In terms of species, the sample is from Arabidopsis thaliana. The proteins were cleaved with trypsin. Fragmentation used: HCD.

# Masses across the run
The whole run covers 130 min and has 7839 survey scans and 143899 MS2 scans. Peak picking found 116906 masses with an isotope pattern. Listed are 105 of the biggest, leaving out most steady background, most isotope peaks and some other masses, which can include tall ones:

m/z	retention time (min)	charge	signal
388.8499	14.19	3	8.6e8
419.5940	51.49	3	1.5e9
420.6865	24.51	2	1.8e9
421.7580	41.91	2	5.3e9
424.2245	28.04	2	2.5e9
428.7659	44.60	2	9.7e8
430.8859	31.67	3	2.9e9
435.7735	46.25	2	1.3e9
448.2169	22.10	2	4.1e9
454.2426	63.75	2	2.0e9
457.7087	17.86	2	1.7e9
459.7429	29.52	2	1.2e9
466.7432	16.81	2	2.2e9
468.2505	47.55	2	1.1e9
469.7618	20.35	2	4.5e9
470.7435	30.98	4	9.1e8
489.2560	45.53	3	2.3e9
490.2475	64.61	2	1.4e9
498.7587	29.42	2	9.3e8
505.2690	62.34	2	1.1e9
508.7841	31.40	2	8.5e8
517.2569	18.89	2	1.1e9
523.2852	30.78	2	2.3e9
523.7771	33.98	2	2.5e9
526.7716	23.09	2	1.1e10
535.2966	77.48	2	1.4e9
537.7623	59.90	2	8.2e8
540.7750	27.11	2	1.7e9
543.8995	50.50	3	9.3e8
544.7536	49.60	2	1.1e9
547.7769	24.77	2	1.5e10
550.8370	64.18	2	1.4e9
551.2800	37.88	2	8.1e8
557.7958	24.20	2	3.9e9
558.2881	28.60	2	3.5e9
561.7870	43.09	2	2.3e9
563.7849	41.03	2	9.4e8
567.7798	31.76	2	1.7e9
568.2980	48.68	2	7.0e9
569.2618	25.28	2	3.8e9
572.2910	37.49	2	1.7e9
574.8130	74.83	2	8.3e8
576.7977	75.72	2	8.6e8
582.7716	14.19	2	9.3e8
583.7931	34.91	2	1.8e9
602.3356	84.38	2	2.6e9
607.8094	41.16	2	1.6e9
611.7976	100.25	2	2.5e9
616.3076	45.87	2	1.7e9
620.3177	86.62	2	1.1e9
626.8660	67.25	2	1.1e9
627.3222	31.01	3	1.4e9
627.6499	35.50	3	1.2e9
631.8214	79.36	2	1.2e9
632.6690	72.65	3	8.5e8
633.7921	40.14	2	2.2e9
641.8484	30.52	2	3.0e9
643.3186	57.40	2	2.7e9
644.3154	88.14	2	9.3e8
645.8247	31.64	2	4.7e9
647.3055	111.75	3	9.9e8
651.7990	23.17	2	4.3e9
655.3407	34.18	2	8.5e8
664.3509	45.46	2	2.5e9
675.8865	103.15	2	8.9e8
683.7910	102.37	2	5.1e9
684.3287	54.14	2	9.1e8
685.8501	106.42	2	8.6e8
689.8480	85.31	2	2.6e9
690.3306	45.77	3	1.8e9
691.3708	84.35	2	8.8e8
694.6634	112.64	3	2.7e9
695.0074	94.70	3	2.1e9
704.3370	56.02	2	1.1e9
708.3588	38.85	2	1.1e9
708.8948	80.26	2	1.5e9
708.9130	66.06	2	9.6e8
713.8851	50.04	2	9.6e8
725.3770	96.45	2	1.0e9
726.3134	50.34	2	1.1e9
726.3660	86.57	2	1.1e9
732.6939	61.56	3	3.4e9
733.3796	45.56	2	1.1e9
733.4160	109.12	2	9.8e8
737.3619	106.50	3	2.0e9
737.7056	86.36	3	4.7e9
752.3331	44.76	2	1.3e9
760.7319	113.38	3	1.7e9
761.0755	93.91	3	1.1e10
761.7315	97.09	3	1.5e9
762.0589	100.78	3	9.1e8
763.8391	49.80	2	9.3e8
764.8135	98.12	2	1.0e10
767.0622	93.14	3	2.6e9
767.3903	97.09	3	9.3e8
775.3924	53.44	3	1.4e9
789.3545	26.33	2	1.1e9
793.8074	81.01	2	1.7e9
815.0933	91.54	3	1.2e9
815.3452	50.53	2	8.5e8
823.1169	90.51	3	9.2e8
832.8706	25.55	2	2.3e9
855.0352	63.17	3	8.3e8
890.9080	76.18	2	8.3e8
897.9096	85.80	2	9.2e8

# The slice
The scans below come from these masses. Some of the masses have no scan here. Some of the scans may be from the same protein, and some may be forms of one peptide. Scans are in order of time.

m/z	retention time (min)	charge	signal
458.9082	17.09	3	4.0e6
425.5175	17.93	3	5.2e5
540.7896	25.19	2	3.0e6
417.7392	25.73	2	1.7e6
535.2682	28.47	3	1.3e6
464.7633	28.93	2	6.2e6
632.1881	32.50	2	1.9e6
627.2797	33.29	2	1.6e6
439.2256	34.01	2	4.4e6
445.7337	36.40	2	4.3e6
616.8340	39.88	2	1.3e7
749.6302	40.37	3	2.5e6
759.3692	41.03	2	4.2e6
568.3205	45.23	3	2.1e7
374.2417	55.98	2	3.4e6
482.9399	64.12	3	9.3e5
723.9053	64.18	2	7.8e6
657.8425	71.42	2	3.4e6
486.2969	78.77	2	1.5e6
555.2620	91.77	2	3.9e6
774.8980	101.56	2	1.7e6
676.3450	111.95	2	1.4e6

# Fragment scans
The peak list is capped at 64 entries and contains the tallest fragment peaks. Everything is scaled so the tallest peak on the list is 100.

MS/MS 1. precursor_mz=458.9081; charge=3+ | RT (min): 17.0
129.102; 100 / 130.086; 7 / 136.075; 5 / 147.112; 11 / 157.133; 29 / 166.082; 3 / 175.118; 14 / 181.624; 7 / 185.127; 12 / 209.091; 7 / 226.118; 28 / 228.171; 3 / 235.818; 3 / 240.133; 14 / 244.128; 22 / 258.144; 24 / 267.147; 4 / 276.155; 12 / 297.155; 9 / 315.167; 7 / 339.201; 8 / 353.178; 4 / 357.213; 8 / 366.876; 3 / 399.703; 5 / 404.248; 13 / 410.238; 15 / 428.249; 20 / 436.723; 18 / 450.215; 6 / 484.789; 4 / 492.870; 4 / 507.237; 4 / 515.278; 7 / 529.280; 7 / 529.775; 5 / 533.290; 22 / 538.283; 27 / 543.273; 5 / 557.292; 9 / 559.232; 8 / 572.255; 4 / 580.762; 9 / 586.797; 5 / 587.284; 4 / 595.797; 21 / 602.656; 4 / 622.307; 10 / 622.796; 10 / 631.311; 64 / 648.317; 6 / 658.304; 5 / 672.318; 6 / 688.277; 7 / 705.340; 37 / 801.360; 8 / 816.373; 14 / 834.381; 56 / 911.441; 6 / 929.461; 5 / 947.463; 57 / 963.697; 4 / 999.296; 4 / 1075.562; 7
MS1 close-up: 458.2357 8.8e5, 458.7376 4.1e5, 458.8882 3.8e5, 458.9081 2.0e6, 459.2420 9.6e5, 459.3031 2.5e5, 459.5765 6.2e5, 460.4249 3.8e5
Fragment assignments: 129.102 -> y1-H2O; 130.086 -> y1-NH3; 147.112 -> y1; 157.133 -> a2; 185.127 -> b2; 244.128 -> DK internal; 258.144 -> y2-H2O; 267.147 -> y4²⁺; 276.155 -> y2; 315.167 -> ADK internal; 357.213 -> DKL internal; 404.248 -> y3; 410.238 -> b4-H2O; 428.249 -> b4; 515.278 -> y4-H2O; 529.280 -> y9-H2O²⁺; 529.775 -> y9-NH3²⁺; 533.290 -> y4; 538.283 -> y9²⁺; 586.797 -> y10-H2O²⁺; 587.284 -> y10-NH3²⁺; 595.797 -> y10²⁺; 622.307 -> y11-H2O²⁺; 622.796 -> y11-NH3²⁺; 631.311 -> y11²⁺; 648.317 -> y5; 705.340 -> y6; 816.373 -> y7-H2O; 834.381 -> y7; 929.461 -> y8-H2O; 947.463 -> y8; 1075.562 -> y9
Peptide matches:
#1 LADKLEGDEKEK, probability 99%

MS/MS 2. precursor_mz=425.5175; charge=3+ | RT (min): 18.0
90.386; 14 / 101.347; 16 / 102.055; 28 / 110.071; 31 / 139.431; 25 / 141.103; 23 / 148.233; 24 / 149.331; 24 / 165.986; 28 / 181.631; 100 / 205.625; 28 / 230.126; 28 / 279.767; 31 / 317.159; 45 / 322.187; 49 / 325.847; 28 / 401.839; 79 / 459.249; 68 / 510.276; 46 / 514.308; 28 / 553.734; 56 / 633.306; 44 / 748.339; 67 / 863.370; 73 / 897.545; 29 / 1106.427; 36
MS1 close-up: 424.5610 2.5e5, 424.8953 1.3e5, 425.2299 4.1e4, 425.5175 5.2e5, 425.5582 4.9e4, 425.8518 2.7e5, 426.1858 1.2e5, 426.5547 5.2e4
Fragment assignments: 102.055 -> E immonium; 110.071 -> H immonium; 141.103 -> a2; 230.126 -> y3²⁺; 317.159 -> y5²⁺; 322.187 -> y2; 401.839 -> y11³⁺; 459.249 -> y3; 553.734 -> y10²⁺; 633.306 -> y5; 748.339 -> y6; 863.370 -> y7
Peptide matches:
#1 APGGEDDSSHFR, probability 99%

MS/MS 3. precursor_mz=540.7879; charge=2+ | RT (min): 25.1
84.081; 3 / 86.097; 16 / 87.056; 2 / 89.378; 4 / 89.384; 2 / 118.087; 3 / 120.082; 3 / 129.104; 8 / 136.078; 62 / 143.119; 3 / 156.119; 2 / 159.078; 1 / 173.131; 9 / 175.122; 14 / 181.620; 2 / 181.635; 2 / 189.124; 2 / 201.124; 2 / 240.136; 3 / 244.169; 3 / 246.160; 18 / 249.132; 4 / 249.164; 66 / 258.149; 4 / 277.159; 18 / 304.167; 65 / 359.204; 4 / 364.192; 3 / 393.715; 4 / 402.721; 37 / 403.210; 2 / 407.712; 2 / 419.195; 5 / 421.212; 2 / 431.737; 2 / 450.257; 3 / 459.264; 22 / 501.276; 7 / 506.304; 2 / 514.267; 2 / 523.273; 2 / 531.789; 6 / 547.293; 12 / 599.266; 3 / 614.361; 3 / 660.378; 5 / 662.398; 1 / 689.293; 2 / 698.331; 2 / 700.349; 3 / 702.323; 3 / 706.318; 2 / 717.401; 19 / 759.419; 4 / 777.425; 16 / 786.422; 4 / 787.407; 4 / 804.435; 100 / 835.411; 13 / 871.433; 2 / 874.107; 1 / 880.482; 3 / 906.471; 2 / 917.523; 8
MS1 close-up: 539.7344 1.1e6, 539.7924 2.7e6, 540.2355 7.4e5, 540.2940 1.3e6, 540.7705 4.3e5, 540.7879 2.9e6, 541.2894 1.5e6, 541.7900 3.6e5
Fragment assignments: 84.081 -> K-NH3 immonium; 86.097 -> L/I immonium; 136.078 -> Y immonium; 175.122 -> y1; 240.136 -> LSG-H2O internal; 249.164 -> a2; 258.149 -> LSG internal; 277.159 -> b2; 304.167 -> y2; 359.204 -> y6²⁺; 364.192 -> b3; 393.715 -> y7-H2O²⁺; 402.721 -> y7²⁺; 419.195 -> y3; 421.212 -> b4; 450.257 -> y8-H2O²⁺; 459.264 -> y8²⁺; 531.789 -> prec-H2O²⁺; 547.293 -> y4; 660.378 -> y5; 662.398 -> b6; 717.401 -> y6; 759.419 -> b7-H2O; 777.425 -> b7; 786.422 -> y7-H2O; 787.407 -> y7-NH3; 804.435 -> y7; 906.471 -> b8; 917.523 -> y8
Peptide matches:
#1 YLSGLKDER, probability 99%

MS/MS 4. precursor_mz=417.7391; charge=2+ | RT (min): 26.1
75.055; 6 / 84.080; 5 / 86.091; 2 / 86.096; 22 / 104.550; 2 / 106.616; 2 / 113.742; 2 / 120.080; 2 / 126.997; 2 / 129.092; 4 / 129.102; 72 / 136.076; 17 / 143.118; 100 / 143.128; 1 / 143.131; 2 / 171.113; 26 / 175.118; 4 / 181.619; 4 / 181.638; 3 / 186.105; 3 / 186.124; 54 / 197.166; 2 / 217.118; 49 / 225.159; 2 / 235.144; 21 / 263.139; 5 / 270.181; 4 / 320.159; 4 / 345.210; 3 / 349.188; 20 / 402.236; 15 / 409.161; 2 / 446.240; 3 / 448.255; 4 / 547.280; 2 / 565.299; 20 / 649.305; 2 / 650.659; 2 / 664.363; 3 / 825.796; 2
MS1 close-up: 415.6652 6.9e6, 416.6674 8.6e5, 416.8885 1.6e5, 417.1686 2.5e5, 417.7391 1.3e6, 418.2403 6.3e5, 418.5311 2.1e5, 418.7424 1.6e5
Fragment assignments: 84.080 -> K-NH3 immonium; 86.096 -> L/I immonium; 136.076 -> Y immonium; 143.118 -> a2; 171.113 -> b2; 186.124 -> GK internal; 217.118 -> y2; 235.144 -> VY-CO internal; 263.139 -> VY internal; 270.181 -> b3; 320.159 -> VYG internal; 345.210 -> y3; 349.188 -> YGK internal; 402.236 -> y4; 446.240 -> YGKP internal; 448.255 -> VYGK internal; 547.280 -> y5-H2O; 565.299 -> y5; 664.363 -> y6
Peptide matches:
#1 GIVYGKPT, probability 98%

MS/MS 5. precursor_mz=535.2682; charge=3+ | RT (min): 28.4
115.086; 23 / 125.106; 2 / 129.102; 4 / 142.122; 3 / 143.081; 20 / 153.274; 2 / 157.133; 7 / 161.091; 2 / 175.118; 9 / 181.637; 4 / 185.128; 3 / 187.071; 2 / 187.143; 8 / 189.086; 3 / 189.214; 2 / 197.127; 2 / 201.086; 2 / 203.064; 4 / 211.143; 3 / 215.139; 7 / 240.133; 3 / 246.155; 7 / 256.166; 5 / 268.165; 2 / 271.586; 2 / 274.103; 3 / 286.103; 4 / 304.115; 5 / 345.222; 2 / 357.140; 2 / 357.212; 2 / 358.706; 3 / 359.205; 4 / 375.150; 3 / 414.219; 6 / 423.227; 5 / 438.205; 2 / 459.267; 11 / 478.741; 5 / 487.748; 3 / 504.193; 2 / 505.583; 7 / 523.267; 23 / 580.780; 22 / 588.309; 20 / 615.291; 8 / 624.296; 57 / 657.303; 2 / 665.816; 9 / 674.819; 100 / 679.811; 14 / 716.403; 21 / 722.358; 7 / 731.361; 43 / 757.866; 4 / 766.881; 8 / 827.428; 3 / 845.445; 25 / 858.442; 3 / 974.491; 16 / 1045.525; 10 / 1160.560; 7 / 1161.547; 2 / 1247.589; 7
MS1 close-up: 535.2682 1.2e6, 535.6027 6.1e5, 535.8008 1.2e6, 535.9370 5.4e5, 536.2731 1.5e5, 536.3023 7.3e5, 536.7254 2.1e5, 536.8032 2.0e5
Fragment assignments: 115.086 -> a2; 143.081 -> b2; 157.133 -> AL-CO internal; 161.091 -> TS-CO internal; 175.118 -> y1; 185.128 -> AL internal; 187.071 -> DA internal; 187.143 -> LT-CO internal; 189.086 -> TS internal; 197.127 -> LT-H2O internal; 201.086 -> AE internal; 203.064 -> SD internal; 215.139 -> LT internal; 246.155 -> y2; 256.166 -> b3; 274.103 -> SDA internal; 286.103 -> TSD-H2O internal; 304.115 -> TSD internal; 345.222 -> y3; 357.212 -> b4; 358.706 -> y6²⁺; 375.150 -> TSDA internal; 414.219 -> y7-H2O²⁺; 423.227 -> y7²⁺; 459.267 -> y4; 478.741 -> y8-H2O²⁺; 487.748 -> y8²⁺; 523.267 -> y9²⁺; 580.780 -> y10²⁺; 588.309 -> y5; 615.291 -> y11-H2O²⁺; 624.296 -> y11²⁺; 665.816 -> y12-H2O²⁺; 674.819 -> y12²⁺; 716.403 -> y6; 722.358 -> y13-H2O²⁺; 731.361 -> y13²⁺; 766.881 -> y14²⁺; 827.428 -> y7-H2O; 845.445 -> y7; 974.491 -> y8; 1045.525 -> y9; 1160.560 -> y10; 1247.589 -> y11
Peptide matches:
#1 AALTSDAEEKENVAR, probability 99%

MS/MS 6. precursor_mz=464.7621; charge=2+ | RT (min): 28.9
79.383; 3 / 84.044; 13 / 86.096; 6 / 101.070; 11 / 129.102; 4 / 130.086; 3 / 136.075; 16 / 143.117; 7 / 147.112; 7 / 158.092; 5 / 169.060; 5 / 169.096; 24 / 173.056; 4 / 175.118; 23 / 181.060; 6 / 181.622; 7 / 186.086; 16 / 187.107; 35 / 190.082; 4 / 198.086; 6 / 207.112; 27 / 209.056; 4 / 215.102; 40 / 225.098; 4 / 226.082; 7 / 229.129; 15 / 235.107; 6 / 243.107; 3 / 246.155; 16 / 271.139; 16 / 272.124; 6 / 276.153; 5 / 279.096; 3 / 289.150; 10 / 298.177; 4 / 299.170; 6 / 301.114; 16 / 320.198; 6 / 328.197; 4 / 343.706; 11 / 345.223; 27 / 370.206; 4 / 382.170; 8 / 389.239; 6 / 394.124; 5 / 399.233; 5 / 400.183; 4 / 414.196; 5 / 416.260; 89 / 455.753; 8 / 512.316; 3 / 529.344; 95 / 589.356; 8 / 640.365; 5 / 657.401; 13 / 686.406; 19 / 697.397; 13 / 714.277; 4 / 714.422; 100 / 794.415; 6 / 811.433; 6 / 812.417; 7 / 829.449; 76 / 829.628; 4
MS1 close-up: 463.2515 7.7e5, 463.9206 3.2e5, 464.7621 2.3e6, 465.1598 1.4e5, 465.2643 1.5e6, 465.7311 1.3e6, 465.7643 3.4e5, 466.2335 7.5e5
Fragment assignments: 84.044 -> Q-NH3 immonium; 86.096 -> L/I immonium; 101.070 -> Q immonium; 158.092 -> y1-NH3; 173.056 -> DG internal; 175.118 -> y1; 186.086 -> GQ internal; 187.107 -> a2; 215.102 -> b2; 229.129 -> y2-NH3; 246.155 -> y2; 272.124 -> b3; 299.170 -> GQL internal; 301.114 -> DGQ internal; 328.197 -> y3-NH3; 345.223 -> y3; 370.206 -> GQLA internal; 382.170 -> b4-H2O; 399.233 -> y4-NH3; 400.183 -> b4; 414.196 -> DGQL internal; 416.260 -> y4; 455.753 -> prec-H2O²⁺; 512.316 -> y5-NH3; 529.344 -> y5; 657.401 -> y6; 697.397 -> y7-NH3; 714.422 -> y7; 811.433 -> y8-H2O; 812.417 -> y8-NH3; 829.449 -> y8
Peptide matches:
#1 VDGQLAVAR, probability 99%

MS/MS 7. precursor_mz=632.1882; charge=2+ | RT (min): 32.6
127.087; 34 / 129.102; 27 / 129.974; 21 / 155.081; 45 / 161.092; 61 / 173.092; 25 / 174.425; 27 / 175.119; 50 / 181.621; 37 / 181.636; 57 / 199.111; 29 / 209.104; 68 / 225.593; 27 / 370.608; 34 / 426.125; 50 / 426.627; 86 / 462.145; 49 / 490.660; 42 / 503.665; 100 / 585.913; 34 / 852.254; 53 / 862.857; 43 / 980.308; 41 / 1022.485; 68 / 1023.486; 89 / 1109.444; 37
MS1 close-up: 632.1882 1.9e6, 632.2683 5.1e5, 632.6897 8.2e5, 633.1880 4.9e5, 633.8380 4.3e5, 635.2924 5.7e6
Fragment assignments: none
Peptide matches: none found

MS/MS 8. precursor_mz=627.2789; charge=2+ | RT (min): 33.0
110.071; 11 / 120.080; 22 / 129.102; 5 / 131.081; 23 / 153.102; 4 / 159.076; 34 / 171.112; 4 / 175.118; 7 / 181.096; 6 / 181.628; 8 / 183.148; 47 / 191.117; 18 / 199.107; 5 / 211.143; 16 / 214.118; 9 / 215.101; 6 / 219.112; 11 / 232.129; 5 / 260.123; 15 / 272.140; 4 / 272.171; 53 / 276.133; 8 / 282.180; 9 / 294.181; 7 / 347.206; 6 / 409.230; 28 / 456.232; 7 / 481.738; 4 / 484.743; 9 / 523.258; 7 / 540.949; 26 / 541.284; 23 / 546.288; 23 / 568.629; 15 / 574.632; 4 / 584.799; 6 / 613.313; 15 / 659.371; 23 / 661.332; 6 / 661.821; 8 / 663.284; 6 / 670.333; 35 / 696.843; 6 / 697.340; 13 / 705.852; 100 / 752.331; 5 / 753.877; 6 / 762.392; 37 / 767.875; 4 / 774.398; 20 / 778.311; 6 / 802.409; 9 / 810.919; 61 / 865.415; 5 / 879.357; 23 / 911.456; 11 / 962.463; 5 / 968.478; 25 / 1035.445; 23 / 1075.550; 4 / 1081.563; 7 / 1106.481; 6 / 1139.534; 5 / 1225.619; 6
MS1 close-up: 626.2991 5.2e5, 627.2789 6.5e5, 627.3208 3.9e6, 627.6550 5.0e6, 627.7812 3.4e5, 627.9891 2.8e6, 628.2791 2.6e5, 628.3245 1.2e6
Fragment assignments: 120.080 -> F immonium; 129.102 -> y1-H2O; 191.117 -> a2; 219.112 -> b2; 276.133 -> b3; 663.284 -> y5; 778.311 -> y6; 879.357 -> y7; 1035.445 -> y9; 1106.481 -> y10
Peptide matches:
#1 FAGVTDEEEEK, probability 90%

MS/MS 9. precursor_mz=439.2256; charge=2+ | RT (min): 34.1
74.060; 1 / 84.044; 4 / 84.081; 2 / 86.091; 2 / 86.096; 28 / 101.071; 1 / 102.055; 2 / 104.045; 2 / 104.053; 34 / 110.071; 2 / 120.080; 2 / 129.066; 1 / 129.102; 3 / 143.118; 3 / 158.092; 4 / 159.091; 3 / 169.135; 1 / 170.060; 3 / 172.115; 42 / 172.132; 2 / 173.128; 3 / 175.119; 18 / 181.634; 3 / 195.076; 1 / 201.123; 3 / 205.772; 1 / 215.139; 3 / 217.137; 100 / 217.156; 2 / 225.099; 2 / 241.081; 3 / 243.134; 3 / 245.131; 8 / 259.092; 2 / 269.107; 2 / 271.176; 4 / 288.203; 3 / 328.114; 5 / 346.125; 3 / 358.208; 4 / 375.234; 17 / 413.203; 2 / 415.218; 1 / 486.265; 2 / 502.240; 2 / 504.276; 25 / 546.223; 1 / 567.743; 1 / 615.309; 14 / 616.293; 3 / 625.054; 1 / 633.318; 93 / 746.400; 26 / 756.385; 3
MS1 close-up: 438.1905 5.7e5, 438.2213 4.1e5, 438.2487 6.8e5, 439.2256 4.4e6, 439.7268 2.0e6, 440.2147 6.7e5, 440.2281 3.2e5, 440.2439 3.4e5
Fragment assignments: 84.044 -> E-H2O immonium; 86.096 -> L/I immonium; 102.055 -> E immonium; 104.053 -> M immonium; 158.092 -> y1-NH3; 173.128 -> SL-CO internal; 175.119 -> y1; 201.123 -> SL internal; 215.139 -> IE-CO internal; 217.137 -> a2; 241.081 -> EE-H2O internal; 243.134 -> IE internal; 245.131 -> b2; 259.092 -> EE internal; 271.176 -> y2-NH3; 288.203 -> y2; 328.114 -> EES-H2O internal; 346.125 -> EES internal; 358.208 -> y3-NH3; 375.234 -> y3; 486.265 -> y4-H2O; 504.276 -> y4; 615.309 -> y5-H2O; 616.293 -> y5-NH3; 633.318 -> y5; 746.400 -> y6
Peptide matches:
#1 MIEESLR, probability 99%

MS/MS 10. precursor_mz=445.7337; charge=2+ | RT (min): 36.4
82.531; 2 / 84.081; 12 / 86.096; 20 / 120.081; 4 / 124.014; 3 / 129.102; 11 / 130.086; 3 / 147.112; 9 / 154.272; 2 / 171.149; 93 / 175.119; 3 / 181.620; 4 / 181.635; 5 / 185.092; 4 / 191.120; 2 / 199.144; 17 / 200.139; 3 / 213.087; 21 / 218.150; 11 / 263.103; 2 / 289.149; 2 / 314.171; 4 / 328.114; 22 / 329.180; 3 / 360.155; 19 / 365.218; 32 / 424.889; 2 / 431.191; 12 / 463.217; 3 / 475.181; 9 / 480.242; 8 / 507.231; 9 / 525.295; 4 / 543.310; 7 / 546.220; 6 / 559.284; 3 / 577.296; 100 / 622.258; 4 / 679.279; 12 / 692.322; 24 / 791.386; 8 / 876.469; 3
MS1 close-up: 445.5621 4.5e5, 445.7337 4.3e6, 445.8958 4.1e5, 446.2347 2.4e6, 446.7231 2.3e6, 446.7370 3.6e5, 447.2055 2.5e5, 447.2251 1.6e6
Fragment assignments: 84.081 -> K-NH3 immonium; 120.081 -> F immonium; 129.102 -> y1-H2O; 130.086 -> y1-NH3; 147.112 -> y1; 171.149 -> a2; 185.092 -> DP-CO internal; 199.144 -> b2; 200.139 -> y2-H2O; 213.087 -> DP internal; 218.150 -> y2; 263.103 -> DF internal; 289.149 -> y5²⁺; 314.171 -> b3; 328.114 -> DPD internal; 360.155 -> PDF internal; 365.218 -> y3; 431.191 -> PDFA internal; 463.217 -> y4-NH3; 475.181 -> DPDF internal; 480.242 -> y4; 559.284 -> y5-H2O; 577.296 -> y5; 692.322 -> y6; 791.386 -> y7
Peptide matches:
#1 VVDPDFAK, probability 99%

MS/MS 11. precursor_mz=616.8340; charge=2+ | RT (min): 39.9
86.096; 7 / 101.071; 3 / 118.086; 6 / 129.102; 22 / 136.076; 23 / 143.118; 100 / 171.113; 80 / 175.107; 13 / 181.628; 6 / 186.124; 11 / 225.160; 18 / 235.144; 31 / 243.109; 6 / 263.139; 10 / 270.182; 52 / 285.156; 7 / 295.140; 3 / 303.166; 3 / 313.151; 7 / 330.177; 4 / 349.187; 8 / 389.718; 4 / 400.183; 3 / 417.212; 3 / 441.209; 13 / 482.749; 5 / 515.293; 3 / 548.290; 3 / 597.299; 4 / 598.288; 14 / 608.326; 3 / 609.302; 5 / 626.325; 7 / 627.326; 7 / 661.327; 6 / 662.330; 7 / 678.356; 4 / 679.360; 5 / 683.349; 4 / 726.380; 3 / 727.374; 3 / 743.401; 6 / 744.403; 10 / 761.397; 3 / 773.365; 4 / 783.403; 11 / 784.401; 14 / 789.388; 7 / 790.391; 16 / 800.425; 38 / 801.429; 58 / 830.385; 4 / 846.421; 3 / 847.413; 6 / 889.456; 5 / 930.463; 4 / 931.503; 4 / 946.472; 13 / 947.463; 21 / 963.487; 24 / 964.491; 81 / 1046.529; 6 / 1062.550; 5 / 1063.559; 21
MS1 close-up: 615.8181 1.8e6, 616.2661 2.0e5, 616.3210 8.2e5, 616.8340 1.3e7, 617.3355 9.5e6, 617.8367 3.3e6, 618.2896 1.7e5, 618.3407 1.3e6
Relative to scan 4, this peptide measures about 398.19 Da heavier. Recurring here: that scan's b2 and b3. Moved by the same mass: that scan's y3 to 743.401 (y7 here), y4 to 800.425 (y8 here), y5 to 963.487 (y9 here), y6 to 1062.550 (y10 here).
Fragment assignments: 86.096 -> L/I immonium; 101.071 -> Q immonium; 118.086 -> y1; 136.076 -> Y immonium; 143.118 -> a2; 171.113 -> b2; 175.107 -> y2; 186.124 -> GK internal; 235.144 -> VY-CO internal; 243.109 -> NQ internal; 263.139 -> VY internal; 270.182 -> b3; 285.156 -> y3-H2O; 295.140 -> PTN-H2O internal; 303.166 -> y3; 313.151 -> PTN internal; 349.187 -> YGK internal; 400.183 -> y4-NH3; 417.212 -> y4; 441.209 -> PTNQ internal; 597.299 -> y6-H2O; 598.288 -> y6-NH3; 608.326 -> prec-NH3²⁺; 726.380 -> y7-NH3; 743.401 -> y7; 783.403 -> y8-NH3; 800.425 -> y8; 963.487 -> y9; 1062.550 -> y10
Peptide matches:
#1 GIVYGKPTNQGV, probability 99%

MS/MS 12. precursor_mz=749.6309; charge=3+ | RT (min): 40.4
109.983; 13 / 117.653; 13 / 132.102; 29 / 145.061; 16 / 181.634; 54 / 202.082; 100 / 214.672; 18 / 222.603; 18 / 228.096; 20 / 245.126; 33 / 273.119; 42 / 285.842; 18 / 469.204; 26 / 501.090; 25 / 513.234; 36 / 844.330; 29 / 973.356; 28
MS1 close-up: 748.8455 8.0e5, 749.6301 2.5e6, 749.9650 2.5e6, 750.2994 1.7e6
Fragment assignments: 132.102 -> y1; 145.061 -> b2; 202.082 -> b3; 245.126 -> a4; 273.119 -> b4; 469.204 -> PGAGGE internal; 513.234 -> y4; 844.330 -> y7
Peptide matches:
#1 SGGAPGAGGESSTEEEDESHDEL, probability 90%

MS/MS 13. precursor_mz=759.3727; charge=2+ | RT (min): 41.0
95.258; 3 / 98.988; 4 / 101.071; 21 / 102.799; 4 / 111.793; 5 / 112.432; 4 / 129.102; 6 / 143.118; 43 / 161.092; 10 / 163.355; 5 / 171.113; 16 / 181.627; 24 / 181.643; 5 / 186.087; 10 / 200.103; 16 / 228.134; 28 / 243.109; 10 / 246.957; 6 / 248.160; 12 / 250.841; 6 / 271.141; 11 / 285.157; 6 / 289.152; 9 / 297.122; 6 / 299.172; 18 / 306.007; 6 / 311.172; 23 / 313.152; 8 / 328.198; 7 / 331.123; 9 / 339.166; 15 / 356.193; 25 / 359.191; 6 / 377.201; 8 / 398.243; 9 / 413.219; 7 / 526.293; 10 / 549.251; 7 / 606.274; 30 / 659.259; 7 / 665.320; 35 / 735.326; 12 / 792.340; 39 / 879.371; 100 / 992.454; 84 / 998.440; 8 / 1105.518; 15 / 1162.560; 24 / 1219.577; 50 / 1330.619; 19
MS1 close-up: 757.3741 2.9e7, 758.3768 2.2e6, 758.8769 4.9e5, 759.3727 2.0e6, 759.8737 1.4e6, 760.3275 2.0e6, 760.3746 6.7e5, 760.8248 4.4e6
Fragment assignments: 101.071 -> Q immonium; 129.102 -> y1-H2O; 143.118 -> a2; 171.113 -> b2; 186.087 -> QG internal; 228.134 -> VQ internal; 243.109 -> QGG internal; 248.160 -> y2; 285.157 -> VQG internal; 299.172 -> b3; 328.198 -> a4; 331.123 -> SGEG internal; 339.166 -> b4-NH3; 356.193 -> b4; 359.191 -> y3-H2O; 377.201 -> y3; 413.219 -> b5; 526.293 -> b6; 549.251 -> y5; 606.274 -> y6; 665.320 -> y14-H2O²⁺; 735.326 -> y7; 792.340 -> y8; 879.371 -> y9; 992.454 -> y10; 1162.560 -> y12; 1219.577 -> y13; 1330.619 -> y14-NH3
Peptide matches:
#1 AVQGGILSGEGGDETK, probability 99%

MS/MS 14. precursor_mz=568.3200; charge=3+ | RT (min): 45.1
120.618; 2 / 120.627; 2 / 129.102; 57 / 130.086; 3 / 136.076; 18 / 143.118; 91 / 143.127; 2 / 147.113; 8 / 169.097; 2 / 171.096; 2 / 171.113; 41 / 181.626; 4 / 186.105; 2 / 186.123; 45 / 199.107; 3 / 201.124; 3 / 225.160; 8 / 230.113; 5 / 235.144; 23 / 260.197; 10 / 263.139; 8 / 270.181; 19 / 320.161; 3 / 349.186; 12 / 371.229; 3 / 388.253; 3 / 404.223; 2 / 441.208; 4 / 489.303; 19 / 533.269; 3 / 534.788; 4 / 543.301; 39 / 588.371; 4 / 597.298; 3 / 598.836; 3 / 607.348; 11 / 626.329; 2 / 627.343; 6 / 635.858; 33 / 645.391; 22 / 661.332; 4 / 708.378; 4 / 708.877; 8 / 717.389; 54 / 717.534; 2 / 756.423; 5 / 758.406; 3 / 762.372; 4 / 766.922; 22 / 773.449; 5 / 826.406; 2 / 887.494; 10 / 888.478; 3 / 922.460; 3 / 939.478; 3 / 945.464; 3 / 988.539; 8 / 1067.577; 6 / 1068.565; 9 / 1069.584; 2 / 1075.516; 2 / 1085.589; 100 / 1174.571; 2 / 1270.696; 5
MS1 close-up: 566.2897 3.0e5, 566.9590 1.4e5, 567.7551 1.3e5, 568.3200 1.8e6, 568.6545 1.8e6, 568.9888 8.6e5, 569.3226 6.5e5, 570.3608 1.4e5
Compared with scan 11, the neutral mass is about 470.28 Da heavier. Recurring here: scan 11's b2 and b3. Shifted by that mass: scan 11's y1 to 588.371 (y5 here), y2 to 645.391 (y6 here), y3 to 773.449 (y7 here), y4 to 887.494 (y8 here).
Fragment assignments: 129.102 -> y1-H2O; 130.086 -> y1-NH3; 136.076 -> Y immonium; 143.118 -> a2; 147.113 -> y1; 171.113 -> b2; 186.123 -> GK internal; 199.107 -> PT internal; 201.124 -> VT internal; 230.113 -> TQ internal; 235.144 -> VY-CO internal; 260.197 -> y2; 263.139 -> VY internal; 270.181 -> b3; 320.161 -> VYG internal; 349.186 -> YGK internal; 371.229 -> y3-NH3; 388.253 -> y3; 441.208 -> PTNQ internal; 489.303 -> y4; 534.788 -> y10-NH3²⁺; 543.301 -> y10²⁺; 588.371 -> y5; 597.298 -> PTNQGV internal; 607.348 -> y11²⁺; 627.343 -> y12-NH3²⁺; 635.858 -> y12²⁺; 645.391 -> y6; 708.378 -> y13-H2O²⁺; 708.877 -> y13-NH3²⁺; 717.389 -> y13²⁺; 756.423 -> y7-NH3; 758.406 -> y14-NH3²⁺; 766.922 -> y14²⁺; 773.449 -> y7; 887.494 -> y8; 988.539 -> y9; 1067.577 -> y10-H2O; 1068.565 -> y10-NH3; 1085.589 -> y10
Peptide matches:
#1 GIVYGKPTNQGVTQLK, probability 99%

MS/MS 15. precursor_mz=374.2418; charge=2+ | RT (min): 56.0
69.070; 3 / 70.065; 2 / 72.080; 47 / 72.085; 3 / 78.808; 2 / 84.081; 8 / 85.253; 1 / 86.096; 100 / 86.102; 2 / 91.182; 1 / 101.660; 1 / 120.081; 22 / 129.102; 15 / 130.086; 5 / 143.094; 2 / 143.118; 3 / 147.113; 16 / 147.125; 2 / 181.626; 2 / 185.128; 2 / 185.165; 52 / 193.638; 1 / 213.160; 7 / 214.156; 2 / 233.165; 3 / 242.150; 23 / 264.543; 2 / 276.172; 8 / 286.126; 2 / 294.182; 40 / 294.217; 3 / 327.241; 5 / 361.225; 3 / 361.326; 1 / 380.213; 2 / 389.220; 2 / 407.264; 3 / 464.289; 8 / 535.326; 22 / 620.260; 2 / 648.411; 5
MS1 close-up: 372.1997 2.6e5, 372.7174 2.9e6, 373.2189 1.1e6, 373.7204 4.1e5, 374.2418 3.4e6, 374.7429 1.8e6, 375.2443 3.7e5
Fragment assignments: 72.080 -> V immonium; 84.081 -> K-NH3 immonium; 86.096 -> L/I immonium; 120.081 -> F immonium; 129.102 -> y1-H2O; 130.086 -> y1-NH3; 147.113 -> y1; 185.128 -> IA internal; 185.165 -> a2; 213.160 -> b2; 242.150 -> IAG internal; 276.172 -> y2-H2O; 294.182 -> y2; 389.220 -> AGIF internal; 407.264 -> y3; 464.289 -> y4; 535.326 -> y5; 648.411 -> y6
Peptide matches:
#1 VIAGIFK, probability 70%
#2 VLAGLFK, probability 25%

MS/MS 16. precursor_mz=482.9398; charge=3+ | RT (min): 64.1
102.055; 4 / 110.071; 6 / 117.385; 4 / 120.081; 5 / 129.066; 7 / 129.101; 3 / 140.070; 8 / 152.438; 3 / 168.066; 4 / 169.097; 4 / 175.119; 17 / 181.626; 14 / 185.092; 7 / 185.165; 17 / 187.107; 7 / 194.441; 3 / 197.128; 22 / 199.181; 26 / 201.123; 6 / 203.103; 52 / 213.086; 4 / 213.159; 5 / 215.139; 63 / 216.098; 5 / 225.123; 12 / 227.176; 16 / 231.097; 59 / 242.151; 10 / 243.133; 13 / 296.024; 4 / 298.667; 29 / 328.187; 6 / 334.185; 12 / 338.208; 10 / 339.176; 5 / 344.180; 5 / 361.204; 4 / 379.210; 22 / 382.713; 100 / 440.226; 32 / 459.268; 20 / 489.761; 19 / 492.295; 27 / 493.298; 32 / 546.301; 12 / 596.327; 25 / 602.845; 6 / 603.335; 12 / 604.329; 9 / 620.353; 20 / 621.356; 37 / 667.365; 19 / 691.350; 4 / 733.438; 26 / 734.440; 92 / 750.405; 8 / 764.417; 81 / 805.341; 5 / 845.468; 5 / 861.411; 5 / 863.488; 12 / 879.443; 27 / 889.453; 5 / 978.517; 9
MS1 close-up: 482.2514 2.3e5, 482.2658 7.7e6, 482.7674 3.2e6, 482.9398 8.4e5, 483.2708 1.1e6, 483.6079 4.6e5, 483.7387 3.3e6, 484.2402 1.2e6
Fragment assignments: 102.055 -> a1; 110.071 -> H immonium; 169.097 -> PA internal; 175.119 -> y1; 185.092 -> DP-CO internal; 185.165 -> LV-CO internal; 199.181 -> II-CO internal; 213.086 -> DP internal; 213.159 -> LV internal; 215.139 -> a2; 225.123 -> b2-H2O; 227.176 -> II internal; 243.133 -> b2; 298.667 -> y5²⁺; 328.187 -> LVD internal; 334.185 -> y6²⁺; 338.208 -> b3-H2O; 382.713 -> y7²⁺; 440.226 -> y8²⁺; 459.268 -> y4; 489.761 -> y9²⁺; 546.301 -> y10²⁺; 596.327 -> y5; 602.845 -> y11²⁺; 667.365 -> y6; 764.417 -> y7; 879.443 -> y8; 978.517 -> y9
Peptide matches:
#1 EIILVDPAHNAVR, probability 99%

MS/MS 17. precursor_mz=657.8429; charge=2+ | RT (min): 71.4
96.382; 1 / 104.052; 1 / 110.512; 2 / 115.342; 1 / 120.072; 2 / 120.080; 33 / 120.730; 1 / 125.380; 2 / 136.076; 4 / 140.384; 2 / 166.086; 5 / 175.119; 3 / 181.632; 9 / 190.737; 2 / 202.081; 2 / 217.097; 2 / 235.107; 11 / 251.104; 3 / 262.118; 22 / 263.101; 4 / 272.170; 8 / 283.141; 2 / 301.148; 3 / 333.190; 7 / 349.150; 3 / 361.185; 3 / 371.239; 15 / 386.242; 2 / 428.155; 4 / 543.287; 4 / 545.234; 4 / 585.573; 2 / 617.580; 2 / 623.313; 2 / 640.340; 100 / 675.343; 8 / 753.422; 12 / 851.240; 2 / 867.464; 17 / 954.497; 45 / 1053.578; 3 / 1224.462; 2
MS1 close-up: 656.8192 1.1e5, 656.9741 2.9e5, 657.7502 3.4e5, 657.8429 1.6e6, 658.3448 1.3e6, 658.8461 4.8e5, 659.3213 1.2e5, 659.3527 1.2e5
Fragment assignments: 120.080 -> F immonium; 175.119 -> y1; 202.081 -> SN internal; 262.118 -> b3; 272.170 -> y2; 283.141 -> VSN-H2O internal; 301.148 -> VSN internal; 333.190 -> a4; 361.185 -> b4; 371.239 -> y3; 543.287 -> y5; 545.234 -> b6-NH3; 623.313 -> y6-NH3; 640.340 -> y6; 675.343 -> b7; 753.422 -> y7; 867.464 -> y8; 954.497 -> y9
Peptide matches:
#1 GGFVSNIPGDVPR, probability 95%

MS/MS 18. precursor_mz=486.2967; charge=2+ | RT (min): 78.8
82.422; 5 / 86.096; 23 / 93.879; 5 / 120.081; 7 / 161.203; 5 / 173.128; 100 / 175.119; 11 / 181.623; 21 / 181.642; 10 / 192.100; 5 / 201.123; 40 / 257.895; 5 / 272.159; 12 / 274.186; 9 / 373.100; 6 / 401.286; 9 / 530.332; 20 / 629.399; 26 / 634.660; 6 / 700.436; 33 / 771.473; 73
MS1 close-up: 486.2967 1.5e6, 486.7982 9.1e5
Fragment assignments: 86.096 -> L/I immonium; 173.128 -> a2; 175.119 -> y1; 201.123 -> b2; 272.159 -> b3; 401.286 -> y3; 530.332 -> y4; 629.399 -> y5; 700.436 -> y6; 771.473 -> y7
Peptide matches:
#1 SLAAVELLR, probability 99%

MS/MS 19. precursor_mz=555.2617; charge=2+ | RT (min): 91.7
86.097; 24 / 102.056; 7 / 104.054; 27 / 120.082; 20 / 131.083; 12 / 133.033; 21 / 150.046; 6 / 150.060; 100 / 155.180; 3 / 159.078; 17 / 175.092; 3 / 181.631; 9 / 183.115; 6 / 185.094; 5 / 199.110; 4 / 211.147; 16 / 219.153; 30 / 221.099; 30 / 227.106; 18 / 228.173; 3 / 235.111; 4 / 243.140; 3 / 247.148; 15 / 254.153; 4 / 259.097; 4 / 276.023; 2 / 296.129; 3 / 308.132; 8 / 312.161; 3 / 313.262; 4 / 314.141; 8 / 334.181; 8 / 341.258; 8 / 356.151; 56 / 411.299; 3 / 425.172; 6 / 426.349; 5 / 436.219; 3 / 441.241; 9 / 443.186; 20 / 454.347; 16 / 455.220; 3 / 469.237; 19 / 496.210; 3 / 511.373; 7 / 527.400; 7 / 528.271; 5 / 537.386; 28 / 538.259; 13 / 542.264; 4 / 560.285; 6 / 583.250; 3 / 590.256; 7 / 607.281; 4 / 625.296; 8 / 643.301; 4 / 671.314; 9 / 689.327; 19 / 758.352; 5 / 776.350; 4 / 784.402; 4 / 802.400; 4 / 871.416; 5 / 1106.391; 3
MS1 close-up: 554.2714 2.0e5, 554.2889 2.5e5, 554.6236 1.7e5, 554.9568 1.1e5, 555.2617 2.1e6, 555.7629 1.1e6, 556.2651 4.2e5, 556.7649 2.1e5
Fragment assignments: 86.097 -> L/I immonium; 102.056 -> E immonium; 104.054 -> M immonium; 120.082 -> F immonium; 131.083 -> SA-CO internal; 150.060 -> y1; 159.078 -> SA internal; 185.094 -> SP internal; 199.110 -> PE-CO internal; 219.153 -> a2; 221.099 -> y2; 227.106 -> PE internal; 235.111 -> FS internal; 247.148 -> b2; 259.097 -> EE internal; 296.129 -> SPE-H2O internal; 308.132 -> y3; 314.141 -> SPE internal; 334.181 -> b3; 356.151 -> PEE internal; 443.186 -> SPEE internal; 469.237 -> PEEI internal; 542.264 -> b5-H2O; 560.285 -> b5; 671.314 -> b6-H2O; 689.327 -> b6; 758.352 -> y7-H2O; 784.402 -> b7-H2O
Peptide matches:
#1 VFSPEEISAM, probability 99%

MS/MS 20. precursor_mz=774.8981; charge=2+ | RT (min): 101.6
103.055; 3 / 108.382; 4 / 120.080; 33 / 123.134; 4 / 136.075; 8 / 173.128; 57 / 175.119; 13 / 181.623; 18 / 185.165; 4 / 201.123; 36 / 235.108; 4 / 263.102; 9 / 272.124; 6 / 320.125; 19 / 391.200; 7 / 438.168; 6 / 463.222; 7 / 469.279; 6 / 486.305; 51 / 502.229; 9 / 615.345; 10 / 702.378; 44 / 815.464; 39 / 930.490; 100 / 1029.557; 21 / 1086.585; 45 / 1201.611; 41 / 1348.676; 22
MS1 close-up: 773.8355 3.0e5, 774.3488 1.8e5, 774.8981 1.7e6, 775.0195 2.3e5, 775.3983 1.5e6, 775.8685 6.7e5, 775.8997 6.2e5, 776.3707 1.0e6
Fragment assignments: 120.080 -> F immonium; 173.128 -> a2; 175.119 -> y1; 201.123 -> b2; 235.108 -> FD-CO internal; 263.102 -> FD internal; 272.124 -> DGV internal; 320.125 -> FDG internal; 463.222 -> b4; 469.279 -> y4-NH3; 486.305 -> y4; 502.229 -> b5-H2O; 615.345 -> y5; 702.378 -> y6; 815.464 -> y7; 930.490 -> y8; 1029.557 -> y9; 1086.585 -> y10; 1201.611 -> y11; 1348.676 -> y12
Peptide matches:
#1 SLFDGVDLSEPLTR, probability 99%

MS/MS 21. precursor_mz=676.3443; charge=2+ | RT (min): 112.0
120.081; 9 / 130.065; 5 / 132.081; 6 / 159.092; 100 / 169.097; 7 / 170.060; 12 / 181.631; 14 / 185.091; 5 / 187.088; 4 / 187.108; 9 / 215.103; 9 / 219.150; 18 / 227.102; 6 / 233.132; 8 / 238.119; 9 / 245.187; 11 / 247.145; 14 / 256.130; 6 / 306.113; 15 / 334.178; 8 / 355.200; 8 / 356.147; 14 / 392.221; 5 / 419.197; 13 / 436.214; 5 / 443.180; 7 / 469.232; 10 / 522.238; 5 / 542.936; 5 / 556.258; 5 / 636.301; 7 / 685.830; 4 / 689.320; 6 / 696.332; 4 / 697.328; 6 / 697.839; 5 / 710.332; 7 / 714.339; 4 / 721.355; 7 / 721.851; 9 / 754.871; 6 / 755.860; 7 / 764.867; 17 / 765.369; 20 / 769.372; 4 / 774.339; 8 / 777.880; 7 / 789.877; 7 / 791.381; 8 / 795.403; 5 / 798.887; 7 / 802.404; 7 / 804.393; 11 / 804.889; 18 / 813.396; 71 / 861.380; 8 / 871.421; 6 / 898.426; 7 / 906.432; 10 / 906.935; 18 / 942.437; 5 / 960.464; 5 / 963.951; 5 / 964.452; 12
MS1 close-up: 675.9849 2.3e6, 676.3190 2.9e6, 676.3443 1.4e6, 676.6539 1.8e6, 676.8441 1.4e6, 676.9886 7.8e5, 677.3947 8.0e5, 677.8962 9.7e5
Relative to scan 19, the neutral mass is about 242.17 Da heavier. The peaks in common include that scan's b2, b3 and b6. Moved by the same mass: that scan's y1 to 392.221 (y3 here).
Fragment assignments: 120.081 -> F immonium; 219.150 -> a2; 245.187 -> y2; 247.145 -> b2; 334.178 -> b3; 392.221 -> y3; 689.320 -> b6; 802.404 -> b7; 871.421 -> b8-H2O; 960.464 -> b9
Peptide matches:
#1 VFSPEEISAM[Oxidation]IL, probability 75%

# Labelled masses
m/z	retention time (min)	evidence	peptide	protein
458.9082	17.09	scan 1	LADKLEGDEKEK	BIP2 (or a close relative)
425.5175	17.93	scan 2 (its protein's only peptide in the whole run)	APGGEDDSSHFR	AT3g19120/MVI11_3 (Q9LJL8) (rests on one peptide)
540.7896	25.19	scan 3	YLSGLKDER	PGD3 (or a close relative)
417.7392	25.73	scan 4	GIVYGKPT	RPL15A (or a close relative)
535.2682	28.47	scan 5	AALTSDAEEKENVAR	NUP155
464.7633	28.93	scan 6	VDGQLAVAR	PPC3-1.2 (or a close relative)
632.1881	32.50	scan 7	not assigned	-
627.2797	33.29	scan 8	FAGVTDEEEEK	VTE4
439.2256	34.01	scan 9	MIEESLR	VTE4
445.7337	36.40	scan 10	VVDPDFAK	PGD3
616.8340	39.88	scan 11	GIVYGKPTNQGV	RPL15A (or a close relative)
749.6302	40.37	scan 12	SGGAPGAGGESSTEEEDESHDEL	BIP2
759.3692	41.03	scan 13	AVQGGILSGEGGDETK	BIP2 (or a close relative)
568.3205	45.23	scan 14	GIVYGKPTNQGVTQLK	RPL15A (or a close relative)
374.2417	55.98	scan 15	VIAGIFK (I or L uncertain)	EMBRYO DEFECTIVE 3147 (Q8RU07)
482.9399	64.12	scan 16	EIILVDPAHNAVR	RPL15A (or a close relative)
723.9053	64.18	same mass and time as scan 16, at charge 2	EIILVDPAHNAVR	RPL15A (or a close relative)
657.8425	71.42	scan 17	GGFVSNIPGDVPR	PPC3-1.2 (or a close relative)
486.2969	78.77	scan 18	SLAAVELLR	EMBRYO DEFECTIVE 3147 (Q8RU07)
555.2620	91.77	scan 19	VFSPEEISAM	BIP2 (or a close relative)
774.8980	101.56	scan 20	SLFDGVDLSEPLTR	BIP2
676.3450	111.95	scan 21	VFSPEEISAM[Oxidation]IL (uncertain)	BIP2 (or a close relative), if the peptide is right

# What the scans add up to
- Scans 1, 12, 13, 19 and 20: 5 peptides of Heat shock 70 kDa protein BIP2 (BIP2, Q39043). These scans cover residues 145-154, 317-330, 405-420, 590-601 and 646-668 of its 668 residues. 3 of the peptides could also come from a close relative. Scan 21 may belong here too.
- Scans 3 and 10: 2 peptides of 6-phosphogluconate dehydrogenase, decarboxylating 3, chloroplastic (PGD3, Q9FFR3). These scans cover residues 294-302 and 401-408 of its 487 residues. 1 of the peptides could also come from a close relative.
- Scans 4, 11, 14 and 16: 4 peptides of Large ribosomal subunit protein eL15z (RPL15A, O23515). These scans cover residues 78-93 and 131-143 of its 204 residues. Each could also come from a close relative.
- Scans 6 and 17: 2 peptides of Probable protein phosphatase 2C 20 (PPC3-1.2, Q9SIU8). These scans cover residues 175-196 of its 290 residues. Each could also come from a close relative.
- Scans 8 and 9: 2 peptides of Tocopherol O-methyltransferase, chloroplastic (VTE4, Q9ZSK1). These scans cover residues 108-125 of its 348 residues.
- Scans 15 and 18: 2 peptides of EMBRYO DEFECTIVE 3147 (EMB3147, Q8RU07). These scans cover residues 155-163 and 374-380 of its 393 residues.